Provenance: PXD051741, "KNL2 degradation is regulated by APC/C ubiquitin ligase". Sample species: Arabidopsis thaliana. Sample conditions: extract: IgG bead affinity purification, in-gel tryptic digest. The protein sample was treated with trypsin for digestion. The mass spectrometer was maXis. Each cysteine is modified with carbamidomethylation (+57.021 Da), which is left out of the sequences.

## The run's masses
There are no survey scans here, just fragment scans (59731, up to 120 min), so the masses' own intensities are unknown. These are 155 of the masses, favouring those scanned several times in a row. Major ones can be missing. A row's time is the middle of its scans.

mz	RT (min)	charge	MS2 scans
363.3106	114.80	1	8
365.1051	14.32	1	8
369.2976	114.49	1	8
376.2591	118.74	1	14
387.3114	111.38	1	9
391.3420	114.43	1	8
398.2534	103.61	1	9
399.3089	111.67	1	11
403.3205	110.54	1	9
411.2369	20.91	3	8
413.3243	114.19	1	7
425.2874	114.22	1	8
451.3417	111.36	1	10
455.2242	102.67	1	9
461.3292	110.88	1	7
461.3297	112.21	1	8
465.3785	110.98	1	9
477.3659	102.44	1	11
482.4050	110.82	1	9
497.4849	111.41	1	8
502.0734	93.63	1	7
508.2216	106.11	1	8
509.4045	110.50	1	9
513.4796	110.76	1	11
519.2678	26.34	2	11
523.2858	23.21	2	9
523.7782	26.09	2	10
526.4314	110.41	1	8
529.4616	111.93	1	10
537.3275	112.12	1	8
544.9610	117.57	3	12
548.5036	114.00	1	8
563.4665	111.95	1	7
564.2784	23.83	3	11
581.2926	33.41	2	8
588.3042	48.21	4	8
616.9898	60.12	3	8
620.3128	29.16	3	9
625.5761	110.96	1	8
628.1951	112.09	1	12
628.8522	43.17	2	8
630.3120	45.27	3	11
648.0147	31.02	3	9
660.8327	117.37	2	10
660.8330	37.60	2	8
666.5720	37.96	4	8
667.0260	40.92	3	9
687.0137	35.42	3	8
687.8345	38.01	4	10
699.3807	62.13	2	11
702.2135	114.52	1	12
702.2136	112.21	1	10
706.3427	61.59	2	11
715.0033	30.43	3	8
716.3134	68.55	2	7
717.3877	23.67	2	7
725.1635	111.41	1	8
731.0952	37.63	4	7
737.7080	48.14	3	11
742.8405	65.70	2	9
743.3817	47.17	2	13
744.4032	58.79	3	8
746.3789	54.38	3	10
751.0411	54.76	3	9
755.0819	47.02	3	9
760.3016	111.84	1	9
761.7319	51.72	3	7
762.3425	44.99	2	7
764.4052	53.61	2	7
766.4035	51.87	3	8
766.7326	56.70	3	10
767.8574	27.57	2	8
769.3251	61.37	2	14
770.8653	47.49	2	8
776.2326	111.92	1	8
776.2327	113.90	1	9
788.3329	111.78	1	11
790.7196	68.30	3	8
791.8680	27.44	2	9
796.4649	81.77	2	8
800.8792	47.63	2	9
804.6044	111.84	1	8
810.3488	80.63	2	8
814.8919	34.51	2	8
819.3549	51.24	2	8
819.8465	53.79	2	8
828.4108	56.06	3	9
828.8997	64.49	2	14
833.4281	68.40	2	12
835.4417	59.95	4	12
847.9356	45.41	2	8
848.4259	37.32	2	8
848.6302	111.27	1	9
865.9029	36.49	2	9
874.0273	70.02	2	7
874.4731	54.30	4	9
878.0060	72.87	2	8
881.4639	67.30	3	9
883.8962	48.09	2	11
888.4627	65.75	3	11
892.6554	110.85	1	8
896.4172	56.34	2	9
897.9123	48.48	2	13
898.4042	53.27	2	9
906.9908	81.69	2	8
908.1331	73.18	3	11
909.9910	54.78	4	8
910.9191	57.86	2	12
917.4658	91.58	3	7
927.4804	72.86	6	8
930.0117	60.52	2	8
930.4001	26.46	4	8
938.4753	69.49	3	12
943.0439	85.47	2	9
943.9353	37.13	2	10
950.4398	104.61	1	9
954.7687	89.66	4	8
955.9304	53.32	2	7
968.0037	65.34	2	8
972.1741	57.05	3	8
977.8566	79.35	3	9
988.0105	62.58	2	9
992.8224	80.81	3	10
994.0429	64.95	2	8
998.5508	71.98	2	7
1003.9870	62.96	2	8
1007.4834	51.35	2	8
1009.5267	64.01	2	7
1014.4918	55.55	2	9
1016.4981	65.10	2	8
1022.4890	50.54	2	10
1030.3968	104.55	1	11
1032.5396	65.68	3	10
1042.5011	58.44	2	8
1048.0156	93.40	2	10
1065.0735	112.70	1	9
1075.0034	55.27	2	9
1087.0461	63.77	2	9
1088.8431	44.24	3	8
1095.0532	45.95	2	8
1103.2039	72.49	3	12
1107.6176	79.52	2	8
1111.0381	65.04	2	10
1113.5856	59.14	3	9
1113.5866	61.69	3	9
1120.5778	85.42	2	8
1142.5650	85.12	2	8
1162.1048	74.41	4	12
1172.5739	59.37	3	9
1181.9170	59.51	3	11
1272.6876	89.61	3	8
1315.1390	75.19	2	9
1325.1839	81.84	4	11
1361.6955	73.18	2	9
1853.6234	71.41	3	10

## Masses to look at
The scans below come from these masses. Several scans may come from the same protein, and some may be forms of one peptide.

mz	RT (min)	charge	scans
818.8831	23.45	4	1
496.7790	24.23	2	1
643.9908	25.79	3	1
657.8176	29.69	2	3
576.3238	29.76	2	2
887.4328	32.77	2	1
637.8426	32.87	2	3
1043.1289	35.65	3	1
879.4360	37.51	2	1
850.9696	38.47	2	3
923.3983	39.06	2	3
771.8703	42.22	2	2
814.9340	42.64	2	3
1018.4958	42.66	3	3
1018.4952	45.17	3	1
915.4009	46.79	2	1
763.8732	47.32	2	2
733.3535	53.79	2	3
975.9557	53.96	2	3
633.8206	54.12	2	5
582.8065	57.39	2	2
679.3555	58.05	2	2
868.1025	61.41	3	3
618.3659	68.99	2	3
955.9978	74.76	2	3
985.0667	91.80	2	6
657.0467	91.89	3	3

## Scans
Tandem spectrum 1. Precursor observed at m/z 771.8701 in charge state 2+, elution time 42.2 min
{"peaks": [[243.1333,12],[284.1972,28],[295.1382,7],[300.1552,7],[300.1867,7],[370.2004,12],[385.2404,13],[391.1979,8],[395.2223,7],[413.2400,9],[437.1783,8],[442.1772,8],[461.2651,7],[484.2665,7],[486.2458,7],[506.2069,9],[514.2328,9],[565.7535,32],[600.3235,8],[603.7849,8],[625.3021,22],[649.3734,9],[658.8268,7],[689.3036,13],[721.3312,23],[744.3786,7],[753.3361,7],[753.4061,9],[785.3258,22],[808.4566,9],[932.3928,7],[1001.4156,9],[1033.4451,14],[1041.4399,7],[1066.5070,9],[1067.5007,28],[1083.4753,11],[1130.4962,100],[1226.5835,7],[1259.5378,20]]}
Peak annotations:
y5 625.3021
y6 785.3258
y7 932.3928
y8 1033.4451
y9 1130.4962
y9 2+ 565.7535
y10 1259.5378
b3 284.1972
b4 413.2400
y6-CH4SO 721.3312
b4-H2O 395.2223
a4 385.2404
internal LE 243.1333
internal PTFC 506.2069
Possible peptides:
- AVLEPTFCPM(ox)YAK (prob. 99%)

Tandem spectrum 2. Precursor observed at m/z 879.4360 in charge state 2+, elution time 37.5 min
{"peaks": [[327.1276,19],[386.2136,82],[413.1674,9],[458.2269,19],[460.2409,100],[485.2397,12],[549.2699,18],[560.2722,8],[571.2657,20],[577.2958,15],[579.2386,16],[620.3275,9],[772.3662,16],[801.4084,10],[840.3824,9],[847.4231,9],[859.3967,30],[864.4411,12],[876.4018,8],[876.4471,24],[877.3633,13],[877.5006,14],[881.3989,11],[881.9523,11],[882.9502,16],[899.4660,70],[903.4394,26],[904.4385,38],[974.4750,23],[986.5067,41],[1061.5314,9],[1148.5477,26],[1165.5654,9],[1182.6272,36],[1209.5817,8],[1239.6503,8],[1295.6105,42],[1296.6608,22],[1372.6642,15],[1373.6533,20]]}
Peak annotations:
y4 386.2136
y5 549.2699
y9 899.4660
y10 986.5067
y12 1182.6272
y13 1239.6503
y13 2+ 620.3275
y14 1296.6608
b9 772.3662
b10 859.3967
b14 1209.5817
b15 1372.6642
y10-NH3 2+ 485.2397
Possible peptides:
- GMVSSGGPVSPGPVYPGGR (prob. 90%)

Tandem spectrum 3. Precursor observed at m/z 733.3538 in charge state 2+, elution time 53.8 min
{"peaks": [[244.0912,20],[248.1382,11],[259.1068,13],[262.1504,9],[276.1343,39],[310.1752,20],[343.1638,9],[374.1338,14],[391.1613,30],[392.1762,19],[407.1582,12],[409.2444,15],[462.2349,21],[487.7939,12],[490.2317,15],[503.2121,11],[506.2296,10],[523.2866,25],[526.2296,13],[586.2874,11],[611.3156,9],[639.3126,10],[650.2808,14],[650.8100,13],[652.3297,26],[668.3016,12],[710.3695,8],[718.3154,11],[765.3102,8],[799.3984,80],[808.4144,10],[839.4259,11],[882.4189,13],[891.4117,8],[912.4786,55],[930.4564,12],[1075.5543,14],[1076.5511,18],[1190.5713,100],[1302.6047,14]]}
Peak annotations:
y2 310.1752
y3 409.2444
y4 523.2866
y5 652.3297
y6 799.3984
y7 912.4786
y8 1075.5543
y9 1190.5713
b2 276.1343
b3 391.1613
y10-H2O 2+ 650.8100
b2-NH3 259.1068
b3-NH3 374.1338
b5-NH3 650.2808
a2 248.1382
internal QD 244.0912
internal ENV 343.1638
internal QDY 407.1582
internal FENV 490.2317
y8 isotope 1076.5511
Possible peptides:
- FQDYLFENVYK (prob. 99%)

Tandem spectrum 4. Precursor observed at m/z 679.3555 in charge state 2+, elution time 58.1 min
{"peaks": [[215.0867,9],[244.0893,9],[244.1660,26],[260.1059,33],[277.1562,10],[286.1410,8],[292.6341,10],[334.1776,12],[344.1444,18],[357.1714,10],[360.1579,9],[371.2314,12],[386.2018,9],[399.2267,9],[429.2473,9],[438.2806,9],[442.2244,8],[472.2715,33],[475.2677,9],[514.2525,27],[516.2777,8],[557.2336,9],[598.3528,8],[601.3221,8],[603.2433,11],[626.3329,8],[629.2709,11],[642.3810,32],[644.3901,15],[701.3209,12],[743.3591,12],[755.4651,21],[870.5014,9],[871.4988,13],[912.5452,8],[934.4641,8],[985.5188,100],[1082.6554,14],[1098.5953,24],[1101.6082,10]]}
Peak annotations:
y2 244.1660
y4 472.2715
y6 642.3810
y7 755.4651
y9 985.5188
y10 1098.5953
b3 260.1059
b6 603.2433
internal DIG 286.1410
internal LDD 344.1444
internal MLD 360.1579
Possible peptides:
- GAMLDDIGIDLPK (prob. 99%)

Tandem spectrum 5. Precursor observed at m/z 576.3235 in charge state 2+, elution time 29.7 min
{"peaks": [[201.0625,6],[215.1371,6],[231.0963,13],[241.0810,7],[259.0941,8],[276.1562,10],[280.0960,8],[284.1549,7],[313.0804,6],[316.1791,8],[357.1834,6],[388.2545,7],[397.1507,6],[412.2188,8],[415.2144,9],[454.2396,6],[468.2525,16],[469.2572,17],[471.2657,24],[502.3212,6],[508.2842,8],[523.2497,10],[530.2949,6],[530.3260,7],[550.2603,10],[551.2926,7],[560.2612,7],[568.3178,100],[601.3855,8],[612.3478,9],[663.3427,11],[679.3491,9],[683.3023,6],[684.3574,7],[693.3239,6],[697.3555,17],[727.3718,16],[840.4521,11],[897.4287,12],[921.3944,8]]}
Peak annotations:
y4 388.2545
y6 612.3478
y7 727.3718
y8 840.4521
y9 2+ 469.2572
b2 215.1371
y5-NH3 508.2842
y8-NH3 2+ 412.2188
Possible peptides:
- LTPLDSHLAGK (prob. 99%)

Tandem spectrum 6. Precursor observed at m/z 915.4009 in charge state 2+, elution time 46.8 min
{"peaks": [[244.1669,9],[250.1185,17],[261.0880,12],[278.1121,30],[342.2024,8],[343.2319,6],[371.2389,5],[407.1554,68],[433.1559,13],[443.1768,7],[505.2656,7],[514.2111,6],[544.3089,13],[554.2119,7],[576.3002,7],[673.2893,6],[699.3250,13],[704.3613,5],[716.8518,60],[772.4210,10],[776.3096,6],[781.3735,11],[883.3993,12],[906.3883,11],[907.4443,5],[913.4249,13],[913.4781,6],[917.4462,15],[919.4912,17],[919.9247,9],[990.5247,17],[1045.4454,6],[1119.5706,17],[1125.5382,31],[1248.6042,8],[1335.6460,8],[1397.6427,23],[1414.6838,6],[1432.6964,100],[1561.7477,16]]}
Peak annotations:
y3 371.2389
y12 1397.6427
y12 2+ 699.3250
b4 433.1559
precursor-CH4SO 2+ 883.3993
precursor-H2O 2+ 906.3883
Possible peptides:
- MPGM(ox)PGVDNDNWEVPR (prob. 35%)
- M(ox)PGMPGVDNDNWEVPR (prob. 25%)
- something unlisted (prob. 40%)
These differ only in where the modification sits.
Probably co-isolated: DLLYAQPADSSTAYVSK (2+), giving b3 342.2024, b4 505.2656, b5 576.3002, b6 704.3613, y11 1125.5382

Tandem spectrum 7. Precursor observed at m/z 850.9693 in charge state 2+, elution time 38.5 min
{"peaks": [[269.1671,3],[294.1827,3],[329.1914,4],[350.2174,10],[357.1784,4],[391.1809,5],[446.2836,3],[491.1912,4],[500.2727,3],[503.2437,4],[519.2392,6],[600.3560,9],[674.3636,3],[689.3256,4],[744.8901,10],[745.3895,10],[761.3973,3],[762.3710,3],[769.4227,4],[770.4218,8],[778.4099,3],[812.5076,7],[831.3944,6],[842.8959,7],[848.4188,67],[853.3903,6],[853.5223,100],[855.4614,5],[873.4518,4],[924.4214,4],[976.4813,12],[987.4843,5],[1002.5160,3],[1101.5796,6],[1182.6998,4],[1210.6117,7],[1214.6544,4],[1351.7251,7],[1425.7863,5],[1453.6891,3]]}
Peak annotations:
y3 391.1809
y5 519.2392
y9 1002.5160
y10 1101.5796
y11 1214.6544
y12 1351.7251
y13 2+ 744.8901
b3 350.2174
b5 600.3560
b10 1182.6998
b13 1425.7863
y13 2+ isotope 745.3895
Possible peptides:
- IVHHIVQELLGADEK (prob. 99%)

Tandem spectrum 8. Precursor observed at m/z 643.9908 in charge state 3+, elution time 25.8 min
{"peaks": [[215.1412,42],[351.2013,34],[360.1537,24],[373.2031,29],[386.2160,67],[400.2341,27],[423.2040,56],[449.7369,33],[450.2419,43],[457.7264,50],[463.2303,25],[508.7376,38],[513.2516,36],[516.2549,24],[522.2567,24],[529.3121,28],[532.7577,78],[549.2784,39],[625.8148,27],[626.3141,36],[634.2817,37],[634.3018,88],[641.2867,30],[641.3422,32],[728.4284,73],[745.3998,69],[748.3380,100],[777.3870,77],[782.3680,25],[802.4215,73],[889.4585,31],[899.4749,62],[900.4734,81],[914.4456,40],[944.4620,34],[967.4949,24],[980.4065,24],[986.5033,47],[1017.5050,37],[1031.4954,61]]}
Against scan 2, the neutral mass is about 172.09 Da heavier. Recurring here: scan 2's y4, y5, y9 and y10. Shifted by that mass: scan 2's b9 to 944.4620 (b10 here), b10 to 1031.4954 (b11 here).
Peak annotations:
y4 386.2160
y5 549.2784
y7 745.3998
y7 2+ 373.2031
y8 802.4215
y9 899.4749
y9 2+ 450.2419
y10 986.5033
b6 634.3018
b8 748.3380
b9 2+ 423.2040
b10 944.4620
b11 1031.4954
b11 2+ 516.2549
b11-CH4SO 967.4949
internal PGPV 351.2013
Possible peptides:
- RGM(ox)VSSGGPVSPGPVYPGGR (prob. 90%)

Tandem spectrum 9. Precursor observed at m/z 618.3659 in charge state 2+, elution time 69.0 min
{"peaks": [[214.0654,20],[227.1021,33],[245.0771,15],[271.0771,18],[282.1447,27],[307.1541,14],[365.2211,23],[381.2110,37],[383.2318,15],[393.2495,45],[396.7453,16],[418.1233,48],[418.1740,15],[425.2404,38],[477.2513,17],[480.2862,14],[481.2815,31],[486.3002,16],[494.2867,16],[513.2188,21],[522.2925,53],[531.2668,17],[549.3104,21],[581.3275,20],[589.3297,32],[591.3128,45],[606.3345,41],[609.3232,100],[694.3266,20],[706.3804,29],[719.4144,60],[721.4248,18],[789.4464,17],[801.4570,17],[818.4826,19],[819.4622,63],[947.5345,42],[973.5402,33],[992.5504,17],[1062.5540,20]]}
Peak annotations:
b3 282.1447
b4 381.2110
b5 480.2862
b6 609.3232
b7 706.3804
b8 819.4622
b6-H2O 591.3128
b8-H2O 801.4570
b10-H2O 973.5402
a6 581.3275
internal PIAT 383.2318
internal PPVV 393.2495
internal PVVE 425.2404
internal PPVVE 522.2925
Possible peptides:
- SPPVVEPIATLL (prob. 99%)

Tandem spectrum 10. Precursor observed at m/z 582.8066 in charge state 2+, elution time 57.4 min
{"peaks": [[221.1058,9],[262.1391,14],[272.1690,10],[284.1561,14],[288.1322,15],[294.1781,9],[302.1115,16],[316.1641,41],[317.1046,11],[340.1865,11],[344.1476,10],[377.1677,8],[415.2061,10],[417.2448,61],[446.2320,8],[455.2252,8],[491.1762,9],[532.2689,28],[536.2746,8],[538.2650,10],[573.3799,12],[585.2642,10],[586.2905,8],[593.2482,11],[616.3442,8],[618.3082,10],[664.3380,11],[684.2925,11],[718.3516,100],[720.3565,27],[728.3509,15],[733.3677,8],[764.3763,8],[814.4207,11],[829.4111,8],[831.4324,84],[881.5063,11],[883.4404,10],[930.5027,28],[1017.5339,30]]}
Peak annotations:
y3 417.2448
y4 532.2689
y5 718.3516
y6 831.4324
y7 930.5027
y8 1017.5339
b3-H2O 316.1641
internal WD 302.1115
Possible peptides:
- FSVIWDLER (prob. 99%)

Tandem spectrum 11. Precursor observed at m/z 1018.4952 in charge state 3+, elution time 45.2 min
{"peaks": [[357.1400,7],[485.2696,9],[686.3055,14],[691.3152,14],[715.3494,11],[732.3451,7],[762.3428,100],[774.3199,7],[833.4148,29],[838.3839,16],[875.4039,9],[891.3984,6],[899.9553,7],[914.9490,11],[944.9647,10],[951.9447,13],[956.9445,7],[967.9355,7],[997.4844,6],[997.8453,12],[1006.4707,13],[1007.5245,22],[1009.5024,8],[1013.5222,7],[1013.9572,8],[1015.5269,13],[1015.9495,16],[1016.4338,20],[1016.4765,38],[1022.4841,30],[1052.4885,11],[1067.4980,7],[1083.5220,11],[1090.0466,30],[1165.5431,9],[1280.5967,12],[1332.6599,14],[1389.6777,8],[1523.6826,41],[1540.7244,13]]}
Peak annotations:
y7 715.3494
y18 2+ 833.4148
y19 2+ 914.9490
y23 2+ 1090.0466
b10 875.4039
b31 2+ 1389.6777
Possible peptides:
- GM(ox)VSSGGPVSPGPVYPGGRPGAGGLMPGMPGTR (prob. 60%)
- something unlisted (prob. 40%)

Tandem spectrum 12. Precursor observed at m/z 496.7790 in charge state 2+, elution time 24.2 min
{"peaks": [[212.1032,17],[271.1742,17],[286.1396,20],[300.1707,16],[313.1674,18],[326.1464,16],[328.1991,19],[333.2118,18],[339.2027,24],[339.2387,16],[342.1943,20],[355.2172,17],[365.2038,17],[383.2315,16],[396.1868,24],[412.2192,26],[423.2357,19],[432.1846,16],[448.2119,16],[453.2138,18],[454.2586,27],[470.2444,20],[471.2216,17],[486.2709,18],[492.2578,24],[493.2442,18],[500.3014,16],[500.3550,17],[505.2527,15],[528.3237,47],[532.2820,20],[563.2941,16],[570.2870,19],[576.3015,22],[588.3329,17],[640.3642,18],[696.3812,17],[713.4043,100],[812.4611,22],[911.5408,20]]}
Peak annotations:
y3 333.2118
y6 588.3329
b5 492.2578
Possible peptides:
- GPLHSPAVSK (prob. 45%)
- something unlisted (prob. 55%)

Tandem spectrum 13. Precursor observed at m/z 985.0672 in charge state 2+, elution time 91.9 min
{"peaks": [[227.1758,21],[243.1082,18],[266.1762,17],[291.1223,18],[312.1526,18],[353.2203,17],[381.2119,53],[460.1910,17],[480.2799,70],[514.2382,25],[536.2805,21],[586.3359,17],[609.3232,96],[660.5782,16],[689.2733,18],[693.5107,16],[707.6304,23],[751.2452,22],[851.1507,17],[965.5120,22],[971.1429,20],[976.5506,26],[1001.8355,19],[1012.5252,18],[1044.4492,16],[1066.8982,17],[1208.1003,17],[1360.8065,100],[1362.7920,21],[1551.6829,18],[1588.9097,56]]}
Against scan 9, the neutral mass is about 733.40 Da heavier. Shared peaks include scan 9's b4, b5 and b6.
Peak annotations:
y12 1360.8065
y14 1588.9097
b4 381.2119
b5 480.2799
b6 609.3232
precursor-NH3 2+ 976.5506
internal LL 227.1758
Possible peptides:
- SPPVVEPIATLLEYLLSK (prob. 60%)
- something unlisted (prob. 40%)

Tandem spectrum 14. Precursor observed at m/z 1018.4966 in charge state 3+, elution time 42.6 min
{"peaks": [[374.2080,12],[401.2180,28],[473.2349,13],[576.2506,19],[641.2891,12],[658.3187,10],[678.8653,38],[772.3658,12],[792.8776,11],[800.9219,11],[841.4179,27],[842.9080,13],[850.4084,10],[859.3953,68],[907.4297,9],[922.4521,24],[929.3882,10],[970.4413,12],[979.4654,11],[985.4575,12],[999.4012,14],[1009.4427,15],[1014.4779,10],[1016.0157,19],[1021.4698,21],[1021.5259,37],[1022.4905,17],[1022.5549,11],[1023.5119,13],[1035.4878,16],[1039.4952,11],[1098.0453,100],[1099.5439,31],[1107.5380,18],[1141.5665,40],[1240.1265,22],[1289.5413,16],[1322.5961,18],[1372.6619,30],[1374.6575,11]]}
Peak annotations:
y17 2+ 792.8776
y18 2+ 841.4179
y23 2+ 1098.0453
y24 2+ 1141.5665
b7 576.2506
b9 772.3658
b10 859.3953
b15 1372.6619
y10-H2O 1014.4779
y30-H2O 2+ 1374.6575
Possible peptides:
- GMVSSGGPVSPGPVYPGGRPGAGGLM(ox)PGMPGTR (prob. 35%)
- GMVSSGGPVSPGPVYPGGRPGAGGLMPGM(ox)PGTR (prob. 25%)
- something unlisted (prob. 40%)
These differ only in where the modification sits.
Probably co-isolated: FDSFNTSEAGAGFSSQPER (2+), giving y3 401.2180, y7 850.4084, y8 907.4297, b9 999.4012, y10 1035.4878, y13 1322.5961

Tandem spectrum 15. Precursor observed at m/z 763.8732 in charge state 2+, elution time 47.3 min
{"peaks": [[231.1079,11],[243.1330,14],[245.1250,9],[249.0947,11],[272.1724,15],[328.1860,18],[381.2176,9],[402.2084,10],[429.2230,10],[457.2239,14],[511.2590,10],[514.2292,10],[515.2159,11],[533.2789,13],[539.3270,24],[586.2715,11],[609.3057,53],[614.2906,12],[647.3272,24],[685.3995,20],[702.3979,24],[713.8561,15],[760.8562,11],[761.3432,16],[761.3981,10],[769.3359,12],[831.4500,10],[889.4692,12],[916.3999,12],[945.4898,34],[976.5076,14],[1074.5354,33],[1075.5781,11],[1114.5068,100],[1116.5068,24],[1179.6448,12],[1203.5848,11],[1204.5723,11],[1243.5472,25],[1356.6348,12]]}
Against scan 1, the neutral mass is about 15.99 Da lighter. Shifted by that mass: scan 1's y5 to 609.3057, y6 to 769.3359, y7 to 916.3999, y9 to 1114.5068, y10 to 1243.5472.
Peak annotations:
y3 381.2176
y5 609.3057
y6 769.3359
y7 916.3999
y9 1114.5068
y10 1243.5472
y11 1356.6348
Possible peptides:
- AVLEPTFCPMYAK (prob. 99%)

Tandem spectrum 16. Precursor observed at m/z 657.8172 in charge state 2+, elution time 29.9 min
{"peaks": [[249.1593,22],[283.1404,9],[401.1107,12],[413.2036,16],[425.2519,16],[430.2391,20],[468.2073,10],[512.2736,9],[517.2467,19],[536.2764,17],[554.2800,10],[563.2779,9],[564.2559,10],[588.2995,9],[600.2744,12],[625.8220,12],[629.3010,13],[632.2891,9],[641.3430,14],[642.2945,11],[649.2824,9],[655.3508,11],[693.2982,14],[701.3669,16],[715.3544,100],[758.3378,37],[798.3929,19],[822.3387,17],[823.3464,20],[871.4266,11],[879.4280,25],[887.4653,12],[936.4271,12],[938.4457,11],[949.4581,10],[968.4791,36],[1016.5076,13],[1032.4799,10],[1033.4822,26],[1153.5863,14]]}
Peak annotations:
y4 430.2391
y7 715.3544
y10 1032.4799
b4 283.1404
b7 600.2744
y8-CH4SO 798.3929
b7-CH4SO 536.2764
Possible peptides:
- PGAGGLM(ox)PGMPGTR (prob. 45%)
- something unlisted (prob. 55%)

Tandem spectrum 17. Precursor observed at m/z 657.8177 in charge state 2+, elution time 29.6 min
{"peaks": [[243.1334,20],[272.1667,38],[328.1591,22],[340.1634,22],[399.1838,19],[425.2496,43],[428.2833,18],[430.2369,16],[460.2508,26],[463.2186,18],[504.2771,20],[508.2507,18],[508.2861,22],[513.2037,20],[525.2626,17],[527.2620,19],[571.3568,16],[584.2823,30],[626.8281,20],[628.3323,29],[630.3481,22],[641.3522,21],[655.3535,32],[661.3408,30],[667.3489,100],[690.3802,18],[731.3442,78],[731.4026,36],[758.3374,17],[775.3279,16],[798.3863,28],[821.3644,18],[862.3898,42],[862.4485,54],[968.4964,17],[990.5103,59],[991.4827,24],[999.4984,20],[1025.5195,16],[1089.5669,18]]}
Peak annotations:
y4 430.2369
y7 731.3442
y8 862.3898
b5 340.1634
b7 584.2823
y7-CH4SO 667.3489
y8-CH4SO 798.3863
y10-CH4SO 968.4964
y11-CH4SO 1025.5195
Possible peptides:
- PGAGGLMPGM(ox)PGTR (prob. 70%)
- something unlisted (prob. 30%)

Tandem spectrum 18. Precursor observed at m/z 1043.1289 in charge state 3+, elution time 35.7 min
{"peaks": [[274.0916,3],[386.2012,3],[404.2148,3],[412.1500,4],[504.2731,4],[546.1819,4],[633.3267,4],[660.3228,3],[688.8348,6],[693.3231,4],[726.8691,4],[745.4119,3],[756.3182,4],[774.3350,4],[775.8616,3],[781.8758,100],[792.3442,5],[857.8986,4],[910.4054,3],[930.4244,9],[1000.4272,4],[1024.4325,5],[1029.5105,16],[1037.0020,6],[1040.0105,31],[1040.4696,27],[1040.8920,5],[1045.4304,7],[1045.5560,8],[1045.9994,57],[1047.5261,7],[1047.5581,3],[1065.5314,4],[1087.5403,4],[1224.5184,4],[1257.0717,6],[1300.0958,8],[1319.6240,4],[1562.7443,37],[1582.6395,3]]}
Peak annotations:
y3 404.2148
y6 745.4119
y12 1319.6240
y12 2+ 660.3228
y13 2+ 688.8348
y15 2+ 775.8616
y26 2+ 1300.0958
b9 774.3350
b10 930.4244
y3-H2O 386.2012
b5-H2O 412.1500
b9-H2O 756.3182
Possible peptides:
- (pyro)-QGSSSVSGTRPSDSSSSSSGPTDSSSLDIEQK (prob. 90%)

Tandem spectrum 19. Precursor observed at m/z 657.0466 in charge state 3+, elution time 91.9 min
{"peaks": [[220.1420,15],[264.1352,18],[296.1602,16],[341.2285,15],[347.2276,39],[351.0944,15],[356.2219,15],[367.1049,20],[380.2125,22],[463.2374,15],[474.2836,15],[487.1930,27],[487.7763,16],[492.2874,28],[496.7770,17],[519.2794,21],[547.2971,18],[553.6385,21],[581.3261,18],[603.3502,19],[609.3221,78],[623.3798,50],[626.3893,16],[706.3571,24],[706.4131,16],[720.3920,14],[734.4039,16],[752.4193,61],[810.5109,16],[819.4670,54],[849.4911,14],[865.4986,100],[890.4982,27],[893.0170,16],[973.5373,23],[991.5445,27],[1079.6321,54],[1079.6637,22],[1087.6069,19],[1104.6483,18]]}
Peak annotations:
y3 347.2276
y5 623.3798
y6 752.4193
y7 865.4986
y9 1079.6321
y16 2+ 893.0170
b6 609.3221
b8 819.4670
b9 890.4982
b10 991.5445
y6-H2O 734.4039
b3-H2O 264.1352
b10-H2O 973.5373
a6 581.3261
internal LLEY 519.2794
Possible peptides:
- SPPVVEPIATLLEYLLSK (prob. 99%)

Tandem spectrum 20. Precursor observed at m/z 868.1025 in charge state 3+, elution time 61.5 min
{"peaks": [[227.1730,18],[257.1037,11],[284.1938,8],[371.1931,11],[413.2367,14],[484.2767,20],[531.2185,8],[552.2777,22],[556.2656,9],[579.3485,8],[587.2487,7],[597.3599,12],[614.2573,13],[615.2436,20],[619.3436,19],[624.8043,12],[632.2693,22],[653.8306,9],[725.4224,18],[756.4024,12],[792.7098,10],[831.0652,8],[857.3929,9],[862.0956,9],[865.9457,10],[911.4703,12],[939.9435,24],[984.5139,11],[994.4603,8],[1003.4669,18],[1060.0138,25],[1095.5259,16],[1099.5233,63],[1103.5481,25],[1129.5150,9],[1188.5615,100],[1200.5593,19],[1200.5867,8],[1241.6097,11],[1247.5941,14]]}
Peak annotations:
y5 619.3436
y6 756.4024
y9 1103.5481
y9 2+ 552.2777
y11 1247.5941
y17 2+ 1003.4669
y18 2+ 1060.0138
y19 2+ 1095.5259
y21 2+ 1188.5615
y21 3+ 792.7098
b2 227.1730
b3 284.1938
b4 413.2367
b5 484.2767
b6 597.3599
b7 725.4224
b9 984.5139
y17-H2O 2+ 994.4603
b6-H2O 579.3485
precursor-H2O 3+ 862.0956
internal LGEA 371.1931
Possible peptides:
- LLGEALQCVEELGSPSYHPEFVK (prob. 99%)

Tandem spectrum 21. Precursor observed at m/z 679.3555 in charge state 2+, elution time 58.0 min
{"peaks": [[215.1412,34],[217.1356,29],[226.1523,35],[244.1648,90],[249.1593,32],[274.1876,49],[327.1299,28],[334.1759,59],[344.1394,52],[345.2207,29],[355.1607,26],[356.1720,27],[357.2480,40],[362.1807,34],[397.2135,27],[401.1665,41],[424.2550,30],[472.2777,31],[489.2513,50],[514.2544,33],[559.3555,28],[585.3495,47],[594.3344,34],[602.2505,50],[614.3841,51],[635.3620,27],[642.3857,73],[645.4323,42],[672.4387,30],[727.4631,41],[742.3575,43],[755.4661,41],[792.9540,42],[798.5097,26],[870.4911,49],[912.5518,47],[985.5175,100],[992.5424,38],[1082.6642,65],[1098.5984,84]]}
The same precursor as scan 4 and at about the same time. Shared peaks include that scan's y2, y4, y6, y7, y9 and y10.
Peak annotations:
y2 244.1648
y3 357.2480
y4 472.2777
y5 585.3495
y6 642.3857
y7 755.4661
y8 870.4911
y9 985.5175
y10 1098.5984
y2-H2O 226.1523
internal DDIG 401.1665
Possible peptides:
- GAMLDDIGIDLPK (prob. 99%)

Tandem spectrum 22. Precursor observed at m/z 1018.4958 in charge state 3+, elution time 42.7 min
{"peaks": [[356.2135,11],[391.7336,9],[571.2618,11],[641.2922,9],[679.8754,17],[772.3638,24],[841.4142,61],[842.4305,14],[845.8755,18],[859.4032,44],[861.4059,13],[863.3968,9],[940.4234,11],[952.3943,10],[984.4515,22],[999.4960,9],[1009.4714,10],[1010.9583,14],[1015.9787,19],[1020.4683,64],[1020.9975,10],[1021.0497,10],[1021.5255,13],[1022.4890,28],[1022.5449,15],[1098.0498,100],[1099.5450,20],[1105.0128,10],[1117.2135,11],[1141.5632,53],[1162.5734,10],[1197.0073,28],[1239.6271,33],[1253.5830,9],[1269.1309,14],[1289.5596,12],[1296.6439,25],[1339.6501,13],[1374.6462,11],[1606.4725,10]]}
Peak annotations:
y18 2+ 841.4142
y21 2+ 1020.9975
y23 2+ 1098.0498
y24 2+ 1141.5632
y26 2+ 1239.6271
y28 2+ 1296.6439
y32 3+ 999.4960
b9 772.3638
b10 859.4032
y30-H2O 2+ 1374.6462
Possible peptides:
- GMVSSGGPVSPGPVYPGGRPGAGGLM(ox)PGMPGTR (prob. 35%)
- GMVSSGGPVSPGPVYPGGRPGAGGLMPGM(ox)PGTR (prob. 25%)
- something unlisted (prob. 40%)
These differ only in where the modification sits.

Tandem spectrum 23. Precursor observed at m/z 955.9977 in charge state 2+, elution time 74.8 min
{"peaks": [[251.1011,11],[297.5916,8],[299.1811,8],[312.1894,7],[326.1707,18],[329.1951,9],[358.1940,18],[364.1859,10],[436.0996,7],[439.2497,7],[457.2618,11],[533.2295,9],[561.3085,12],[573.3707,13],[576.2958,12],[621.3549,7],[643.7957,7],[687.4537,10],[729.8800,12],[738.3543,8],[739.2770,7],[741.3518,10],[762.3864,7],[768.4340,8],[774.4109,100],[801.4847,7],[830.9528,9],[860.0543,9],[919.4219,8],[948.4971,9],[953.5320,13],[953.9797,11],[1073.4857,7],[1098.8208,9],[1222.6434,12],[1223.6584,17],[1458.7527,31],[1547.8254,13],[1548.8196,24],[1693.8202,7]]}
Peak annotations:
y5 621.3549
y6 768.4340
y11 1222.6434
y14 1547.8254
y14 2+ 774.4109
y15 2+ 830.9528
b2 251.1011
b3 364.1859
y4-NH3 457.2618
internal PID 326.1707
Possible peptides:
- SYLPIDPATNAFFDLVK (prob. 90%)

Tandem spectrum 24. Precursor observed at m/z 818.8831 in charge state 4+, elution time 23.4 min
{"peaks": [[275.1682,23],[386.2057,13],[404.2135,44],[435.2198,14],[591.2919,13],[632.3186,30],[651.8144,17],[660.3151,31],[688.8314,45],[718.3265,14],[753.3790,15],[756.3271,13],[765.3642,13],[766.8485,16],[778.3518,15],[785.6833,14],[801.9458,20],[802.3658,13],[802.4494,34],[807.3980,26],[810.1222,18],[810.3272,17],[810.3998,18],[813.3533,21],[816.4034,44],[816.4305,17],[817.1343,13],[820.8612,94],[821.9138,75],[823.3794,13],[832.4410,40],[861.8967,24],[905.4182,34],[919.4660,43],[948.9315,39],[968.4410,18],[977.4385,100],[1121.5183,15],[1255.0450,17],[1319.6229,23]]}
Compared with scan 18, the neutral mass is about 145.14 Da heavier. Shared peaks include scan 18's y3, y12, y12 2+ and y13 2+. Shifted by that mass: scan 18's b9 to 919.4660 (b10 here).
Peak annotations:
y2 275.1682
y3 404.2135
y5 632.3186
y7 832.4410
y10 1121.5183
y12 1319.6229
y12 2+ 660.3151
y13 2+ 688.8314
b10 919.4660
b18 2+ 861.8967
b19 2+ 905.4182
b20 2+ 948.9315
b21 2+ 977.4385
b24 3+ 756.3271
y3-H2O 386.2057
y12-NH3 2+ 651.8144
y15-H2O 2+ 766.8485
b21-H2O 2+ 968.4410
Possible peptides:
- KQGSSSVSGTRPSDSSSSSSGPTDSSSLDIEQK (prob. 90%)

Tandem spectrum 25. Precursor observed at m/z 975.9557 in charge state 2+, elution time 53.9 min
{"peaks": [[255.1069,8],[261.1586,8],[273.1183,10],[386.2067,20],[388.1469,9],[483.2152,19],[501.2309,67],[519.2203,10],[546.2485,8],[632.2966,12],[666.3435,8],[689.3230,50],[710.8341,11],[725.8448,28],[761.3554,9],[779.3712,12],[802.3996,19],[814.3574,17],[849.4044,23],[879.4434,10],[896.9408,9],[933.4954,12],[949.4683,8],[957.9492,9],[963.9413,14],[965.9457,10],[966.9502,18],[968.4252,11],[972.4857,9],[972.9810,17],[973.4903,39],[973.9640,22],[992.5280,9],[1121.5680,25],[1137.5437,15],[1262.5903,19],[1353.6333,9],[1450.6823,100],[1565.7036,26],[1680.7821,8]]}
Peak annotations:
y4 519.2203
y5 632.2966
y6 689.3230
y7 802.3996
y8 949.4683
y10 1137.5437
y12 1353.6333
y13 1450.6823
y13 2+ 725.8448
y14 1565.7036
b3 273.1183
b4 386.2067
b5 501.2309
b8 814.3574
b12 1262.5903
b3-H2O 255.1069
b5-H2O 483.2152
precursor-H2O 2+ 966.9502
internal FL 261.1586
Possible peptides:
- GSQLDPSESTFLGLDDNR (prob. 99%)

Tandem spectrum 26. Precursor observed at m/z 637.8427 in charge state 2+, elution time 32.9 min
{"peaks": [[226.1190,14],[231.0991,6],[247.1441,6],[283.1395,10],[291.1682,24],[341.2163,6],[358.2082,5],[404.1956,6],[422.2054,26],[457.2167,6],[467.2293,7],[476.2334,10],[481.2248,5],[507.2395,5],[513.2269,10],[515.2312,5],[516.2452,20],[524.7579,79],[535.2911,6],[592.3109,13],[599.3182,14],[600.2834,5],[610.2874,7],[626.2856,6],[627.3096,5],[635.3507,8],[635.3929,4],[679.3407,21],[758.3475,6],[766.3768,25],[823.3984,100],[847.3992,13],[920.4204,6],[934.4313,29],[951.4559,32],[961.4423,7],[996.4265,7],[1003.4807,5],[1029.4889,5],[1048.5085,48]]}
Peak annotations:
y3 291.1682
y4 422.2054
y5 535.2911
y6 592.3109
y7 679.3407
y8 766.3768
y9 823.3984
y10 951.4559
y10 2+ 476.2334
y11 1048.5085
y11 2+ 524.7579
y4-H2O 404.1956
y10-NH3 934.4313
y10-H2O 2+ 467.2293
y11-NH3 2+ 516.2452
internal PQ 226.1190
internal PQG 283.1395
Possible peptides:
- LLPQGSSGIMSGK (prob. 99%)

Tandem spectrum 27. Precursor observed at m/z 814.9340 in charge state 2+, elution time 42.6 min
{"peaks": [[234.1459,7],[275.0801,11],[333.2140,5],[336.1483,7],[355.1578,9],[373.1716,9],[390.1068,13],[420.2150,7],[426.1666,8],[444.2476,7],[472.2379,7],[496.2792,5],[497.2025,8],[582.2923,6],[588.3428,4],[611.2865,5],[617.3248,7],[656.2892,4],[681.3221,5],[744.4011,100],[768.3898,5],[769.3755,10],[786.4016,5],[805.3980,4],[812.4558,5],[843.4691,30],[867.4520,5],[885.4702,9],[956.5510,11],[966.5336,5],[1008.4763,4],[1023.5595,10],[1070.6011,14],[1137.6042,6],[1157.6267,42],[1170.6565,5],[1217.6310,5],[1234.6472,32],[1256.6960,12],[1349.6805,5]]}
Peak annotations:
y4 420.2150
y7 744.4011
y8 843.4691
y9 956.5510
y10 1070.6011
y11 1157.6267
y12 1256.6960
b4 373.1716
b5 472.2379
b8 786.4016
b9 885.4702
b4-H2O 355.1578
b7-NH3 656.2892
b8-H2O 768.3898
b8-NH3 769.3755
b9-H2O 867.4520
a5 444.2476
Possible peptides:
- GESVVSNLVPVQSASR (prob. 90%)

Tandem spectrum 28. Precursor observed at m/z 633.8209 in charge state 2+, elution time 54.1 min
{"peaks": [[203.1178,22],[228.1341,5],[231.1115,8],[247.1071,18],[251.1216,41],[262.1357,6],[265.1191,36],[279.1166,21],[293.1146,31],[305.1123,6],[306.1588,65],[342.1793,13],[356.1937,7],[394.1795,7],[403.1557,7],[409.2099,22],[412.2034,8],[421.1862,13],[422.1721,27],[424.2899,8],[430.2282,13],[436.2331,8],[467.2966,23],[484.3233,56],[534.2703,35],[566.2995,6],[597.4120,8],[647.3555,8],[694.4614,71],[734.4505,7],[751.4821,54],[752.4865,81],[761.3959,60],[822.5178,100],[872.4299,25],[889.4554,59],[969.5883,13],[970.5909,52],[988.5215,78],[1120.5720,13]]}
Peak annotations:
y2 306.1588
y3 421.1862
y4 534.2703
y5 647.3555
y6 761.3959
y7 889.4554
y8 988.5215
b2 279.1166
y7-NH3 872.4299
a2 251.1216
internal VQN 342.1793
internal QNI 356.1937
Possible peptides:
- FMVQNIIDMR (prob. 99%)

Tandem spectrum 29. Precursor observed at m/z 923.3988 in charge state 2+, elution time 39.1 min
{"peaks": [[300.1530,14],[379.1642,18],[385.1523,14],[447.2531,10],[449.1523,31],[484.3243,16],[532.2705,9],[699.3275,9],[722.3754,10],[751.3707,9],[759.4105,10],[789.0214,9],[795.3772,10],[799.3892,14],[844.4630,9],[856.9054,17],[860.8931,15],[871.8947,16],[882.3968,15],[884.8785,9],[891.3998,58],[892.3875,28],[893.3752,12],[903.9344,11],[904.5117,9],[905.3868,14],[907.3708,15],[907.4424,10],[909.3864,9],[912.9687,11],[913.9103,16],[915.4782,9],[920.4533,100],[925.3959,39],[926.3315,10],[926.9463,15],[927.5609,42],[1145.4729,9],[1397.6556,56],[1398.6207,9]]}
Peak annotations:
y12 1397.6556
y12 2+ 699.3275
b4 449.1523
b4-CH4SO 385.1523
precursor-CH4SO 2+ 891.3998
Possible peptides:
- M(ox)PGM(ox)PGVDNDNWEVPR (prob. 60%)
- something unlisted (prob. 40%)

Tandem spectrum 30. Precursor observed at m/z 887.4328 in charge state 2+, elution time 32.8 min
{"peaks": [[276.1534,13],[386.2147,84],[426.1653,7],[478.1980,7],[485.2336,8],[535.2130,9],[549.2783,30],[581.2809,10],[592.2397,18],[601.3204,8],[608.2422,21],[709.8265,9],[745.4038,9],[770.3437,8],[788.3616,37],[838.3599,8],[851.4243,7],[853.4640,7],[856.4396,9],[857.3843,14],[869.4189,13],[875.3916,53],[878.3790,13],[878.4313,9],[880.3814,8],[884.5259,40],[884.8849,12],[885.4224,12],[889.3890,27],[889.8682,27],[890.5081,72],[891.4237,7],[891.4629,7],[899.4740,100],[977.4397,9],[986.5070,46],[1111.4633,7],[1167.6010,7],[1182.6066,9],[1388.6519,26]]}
Relative to scan 2, this peptide measures about 15.99 Da heavier. Recurring here: that scan's y4, y5, y9 and y10. Moved by the same mass: that scan's b9 to 788.3616, b10 to 875.3916, b15 to 1388.6519.
Peak annotations:
y4 386.2147
y5 549.2783
y7 745.4038
y9 899.4740
y10 986.5070
b5 478.1980
b6 535.2130
b7 592.2397
b9 788.3616
b10 875.3916
b15 1388.6519
b9-H2O 770.3437
b10-H2O 857.3843
precursor-H2O 2+ 878.4313
Possible peptides:
- GM(ox)VSSGGPVSPGPVYPGGR (prob. 90%)

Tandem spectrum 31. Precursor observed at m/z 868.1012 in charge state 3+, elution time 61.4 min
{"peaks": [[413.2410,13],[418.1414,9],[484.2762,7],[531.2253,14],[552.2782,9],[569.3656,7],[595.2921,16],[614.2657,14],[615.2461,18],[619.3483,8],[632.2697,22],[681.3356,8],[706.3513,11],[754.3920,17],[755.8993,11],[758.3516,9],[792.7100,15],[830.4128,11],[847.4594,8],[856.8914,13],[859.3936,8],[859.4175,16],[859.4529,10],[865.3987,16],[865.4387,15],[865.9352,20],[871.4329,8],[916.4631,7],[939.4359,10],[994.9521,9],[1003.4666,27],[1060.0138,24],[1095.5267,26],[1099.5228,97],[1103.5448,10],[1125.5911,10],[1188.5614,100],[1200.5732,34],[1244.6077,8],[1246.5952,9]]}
The same precursor as scan 20 and at about the same time. Shared peaks include that scan's y5, y9, y9 2+, y17 2+, y18 2+, y19 2+, y21 2+ and y21 3+.
Peak annotations:
y5 619.3483
y9 1103.5448
y9 2+ 552.2782
y15 2+ 859.4175
y16 2+ 939.4359
y17 2+ 1003.4666
y18 2+ 1060.0138
y19 2+ 1095.5267
y21 2+ 1188.5614
y21 3+ 792.7100
b4 413.2410
b5 484.2762
y17-NH3 2+ 994.9521
Possible peptides:
- LLGEALQCVEELGSPSYHPEFVK (prob. 90%)

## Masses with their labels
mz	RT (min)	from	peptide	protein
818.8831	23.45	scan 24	KQGSSSVSGTRPSDSSSSSSGPTDSSSLDIEQK	Uncharacterized protein (A0A5S9XDM0)
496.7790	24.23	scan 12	GPLHSPAVSK (only a guess)	EIF(ISO)4G1, if the peptide is right
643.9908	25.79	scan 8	RGM(ox)VSSGGPVSPGPVYPGGR	EIF(ISO)4G1
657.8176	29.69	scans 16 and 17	PGAGGLMPGM(ox)PGTR (uncertain)	EIF(ISO)4G1, if the peptide is right
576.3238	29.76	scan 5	LTPLDSHLAGK	Uncharacterized protein (A0A5S9XDM0)
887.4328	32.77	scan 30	GM(ox)VSSGGPVSPGPVYPGGR	EIF(ISO)4G1
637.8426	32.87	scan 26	LLPQGSSGIMSGK	EIF(ISO)4G1
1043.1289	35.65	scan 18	(pyro)-QGSSSVSGTRPSDSSSSSSGPTDSSSLDIEQK	Uncharacterized protein (A0A5S9XDM0)
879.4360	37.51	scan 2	GMVSSGGPVSPGPVYPGGR	EIF(ISO)4G1
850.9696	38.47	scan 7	IVHHIVQELLGADEK	EIF(ISO)4G1
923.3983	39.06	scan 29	M(ox)PGM(ox)PGVDNDNWEVPR (uncertain)	EIF(ISO)4G1, if the peptide is right
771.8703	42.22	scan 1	AVLEPTFCPM(ox)YAK	EIF(ISO)4G1
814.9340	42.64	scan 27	GESVVSNLVPVQSASR	EIF(ISO)4G1
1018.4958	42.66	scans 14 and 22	GMVSSGGPVSPGPVYPGGRPGAGGLM(ox)PGMPGTR (only a guess)	EIF(ISO)4G1, if the peptide is right
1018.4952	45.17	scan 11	GM(ox)VSSGGPVSPGPVYPGGRPGAGGLMPGMPGTR (uncertain)	EIF(ISO)4G1, if the peptide is right
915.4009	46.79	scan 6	MPGM(ox)PGVDNDNWEVPR (only a guess)	EIF(ISO)4G1, if the peptide is right
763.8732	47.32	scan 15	AVLEPTFCPMYAK	EIF(ISO)4G1
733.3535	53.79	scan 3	FQDYLFENVYK	Uncharacterized protein (A0A5S9XDM0)
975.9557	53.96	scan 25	GSQLDPSESTFLGLDDNR	Uncharacterized protein (A0A5S9XDM0)
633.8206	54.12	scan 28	FMVQNIIDMR	EIF(ISO)4G1
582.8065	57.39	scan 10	FSVIWDLER	Uncharacterized protein (A0A5S9XDM0)
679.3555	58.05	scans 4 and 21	GAMLDDIGIDLPK	EIF(ISO)4G1
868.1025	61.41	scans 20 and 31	LLGEALQCVEELGSPSYHPEFVK	a variant or close relative of EIF(ISO)4G1
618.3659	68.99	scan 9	SPPVVEPIATLL	EIF(ISO)4G1
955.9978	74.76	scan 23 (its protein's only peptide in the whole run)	SYLPIDPATNAFFDLVK	FIM5 (rests on one peptide)
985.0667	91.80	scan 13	SPPVVEPIATLLEYLLSK (uncertain)	EIF(ISO)4G1, if the peptide is right
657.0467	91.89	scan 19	SPPVVEPIATLLEYLLSK	EIF(ISO)4G1

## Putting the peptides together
- Scans 1, 2, 4, 7, 8, 9, 15, 19, 20, 21, 26, 27, 28, 30 and 31: 11 peptides of Eukaryotic translation initiation factor isoform 4G-1 (EIF(ISO)4G1, Q93ZT6) or of its close relatives. Scans 6, 11, 12, 13, 14, 16, 17, 22 and 29 may belong here too.
- Scans 3, 5, 10, 18, 24 and 25: 6 peptides of Uncharacterized protein (C24_LOCUS13173, A0A5S9XDM0). These scans cover residues 36-68, 196-206, 384-401, 532-542 and 571-579 of its 649 residues.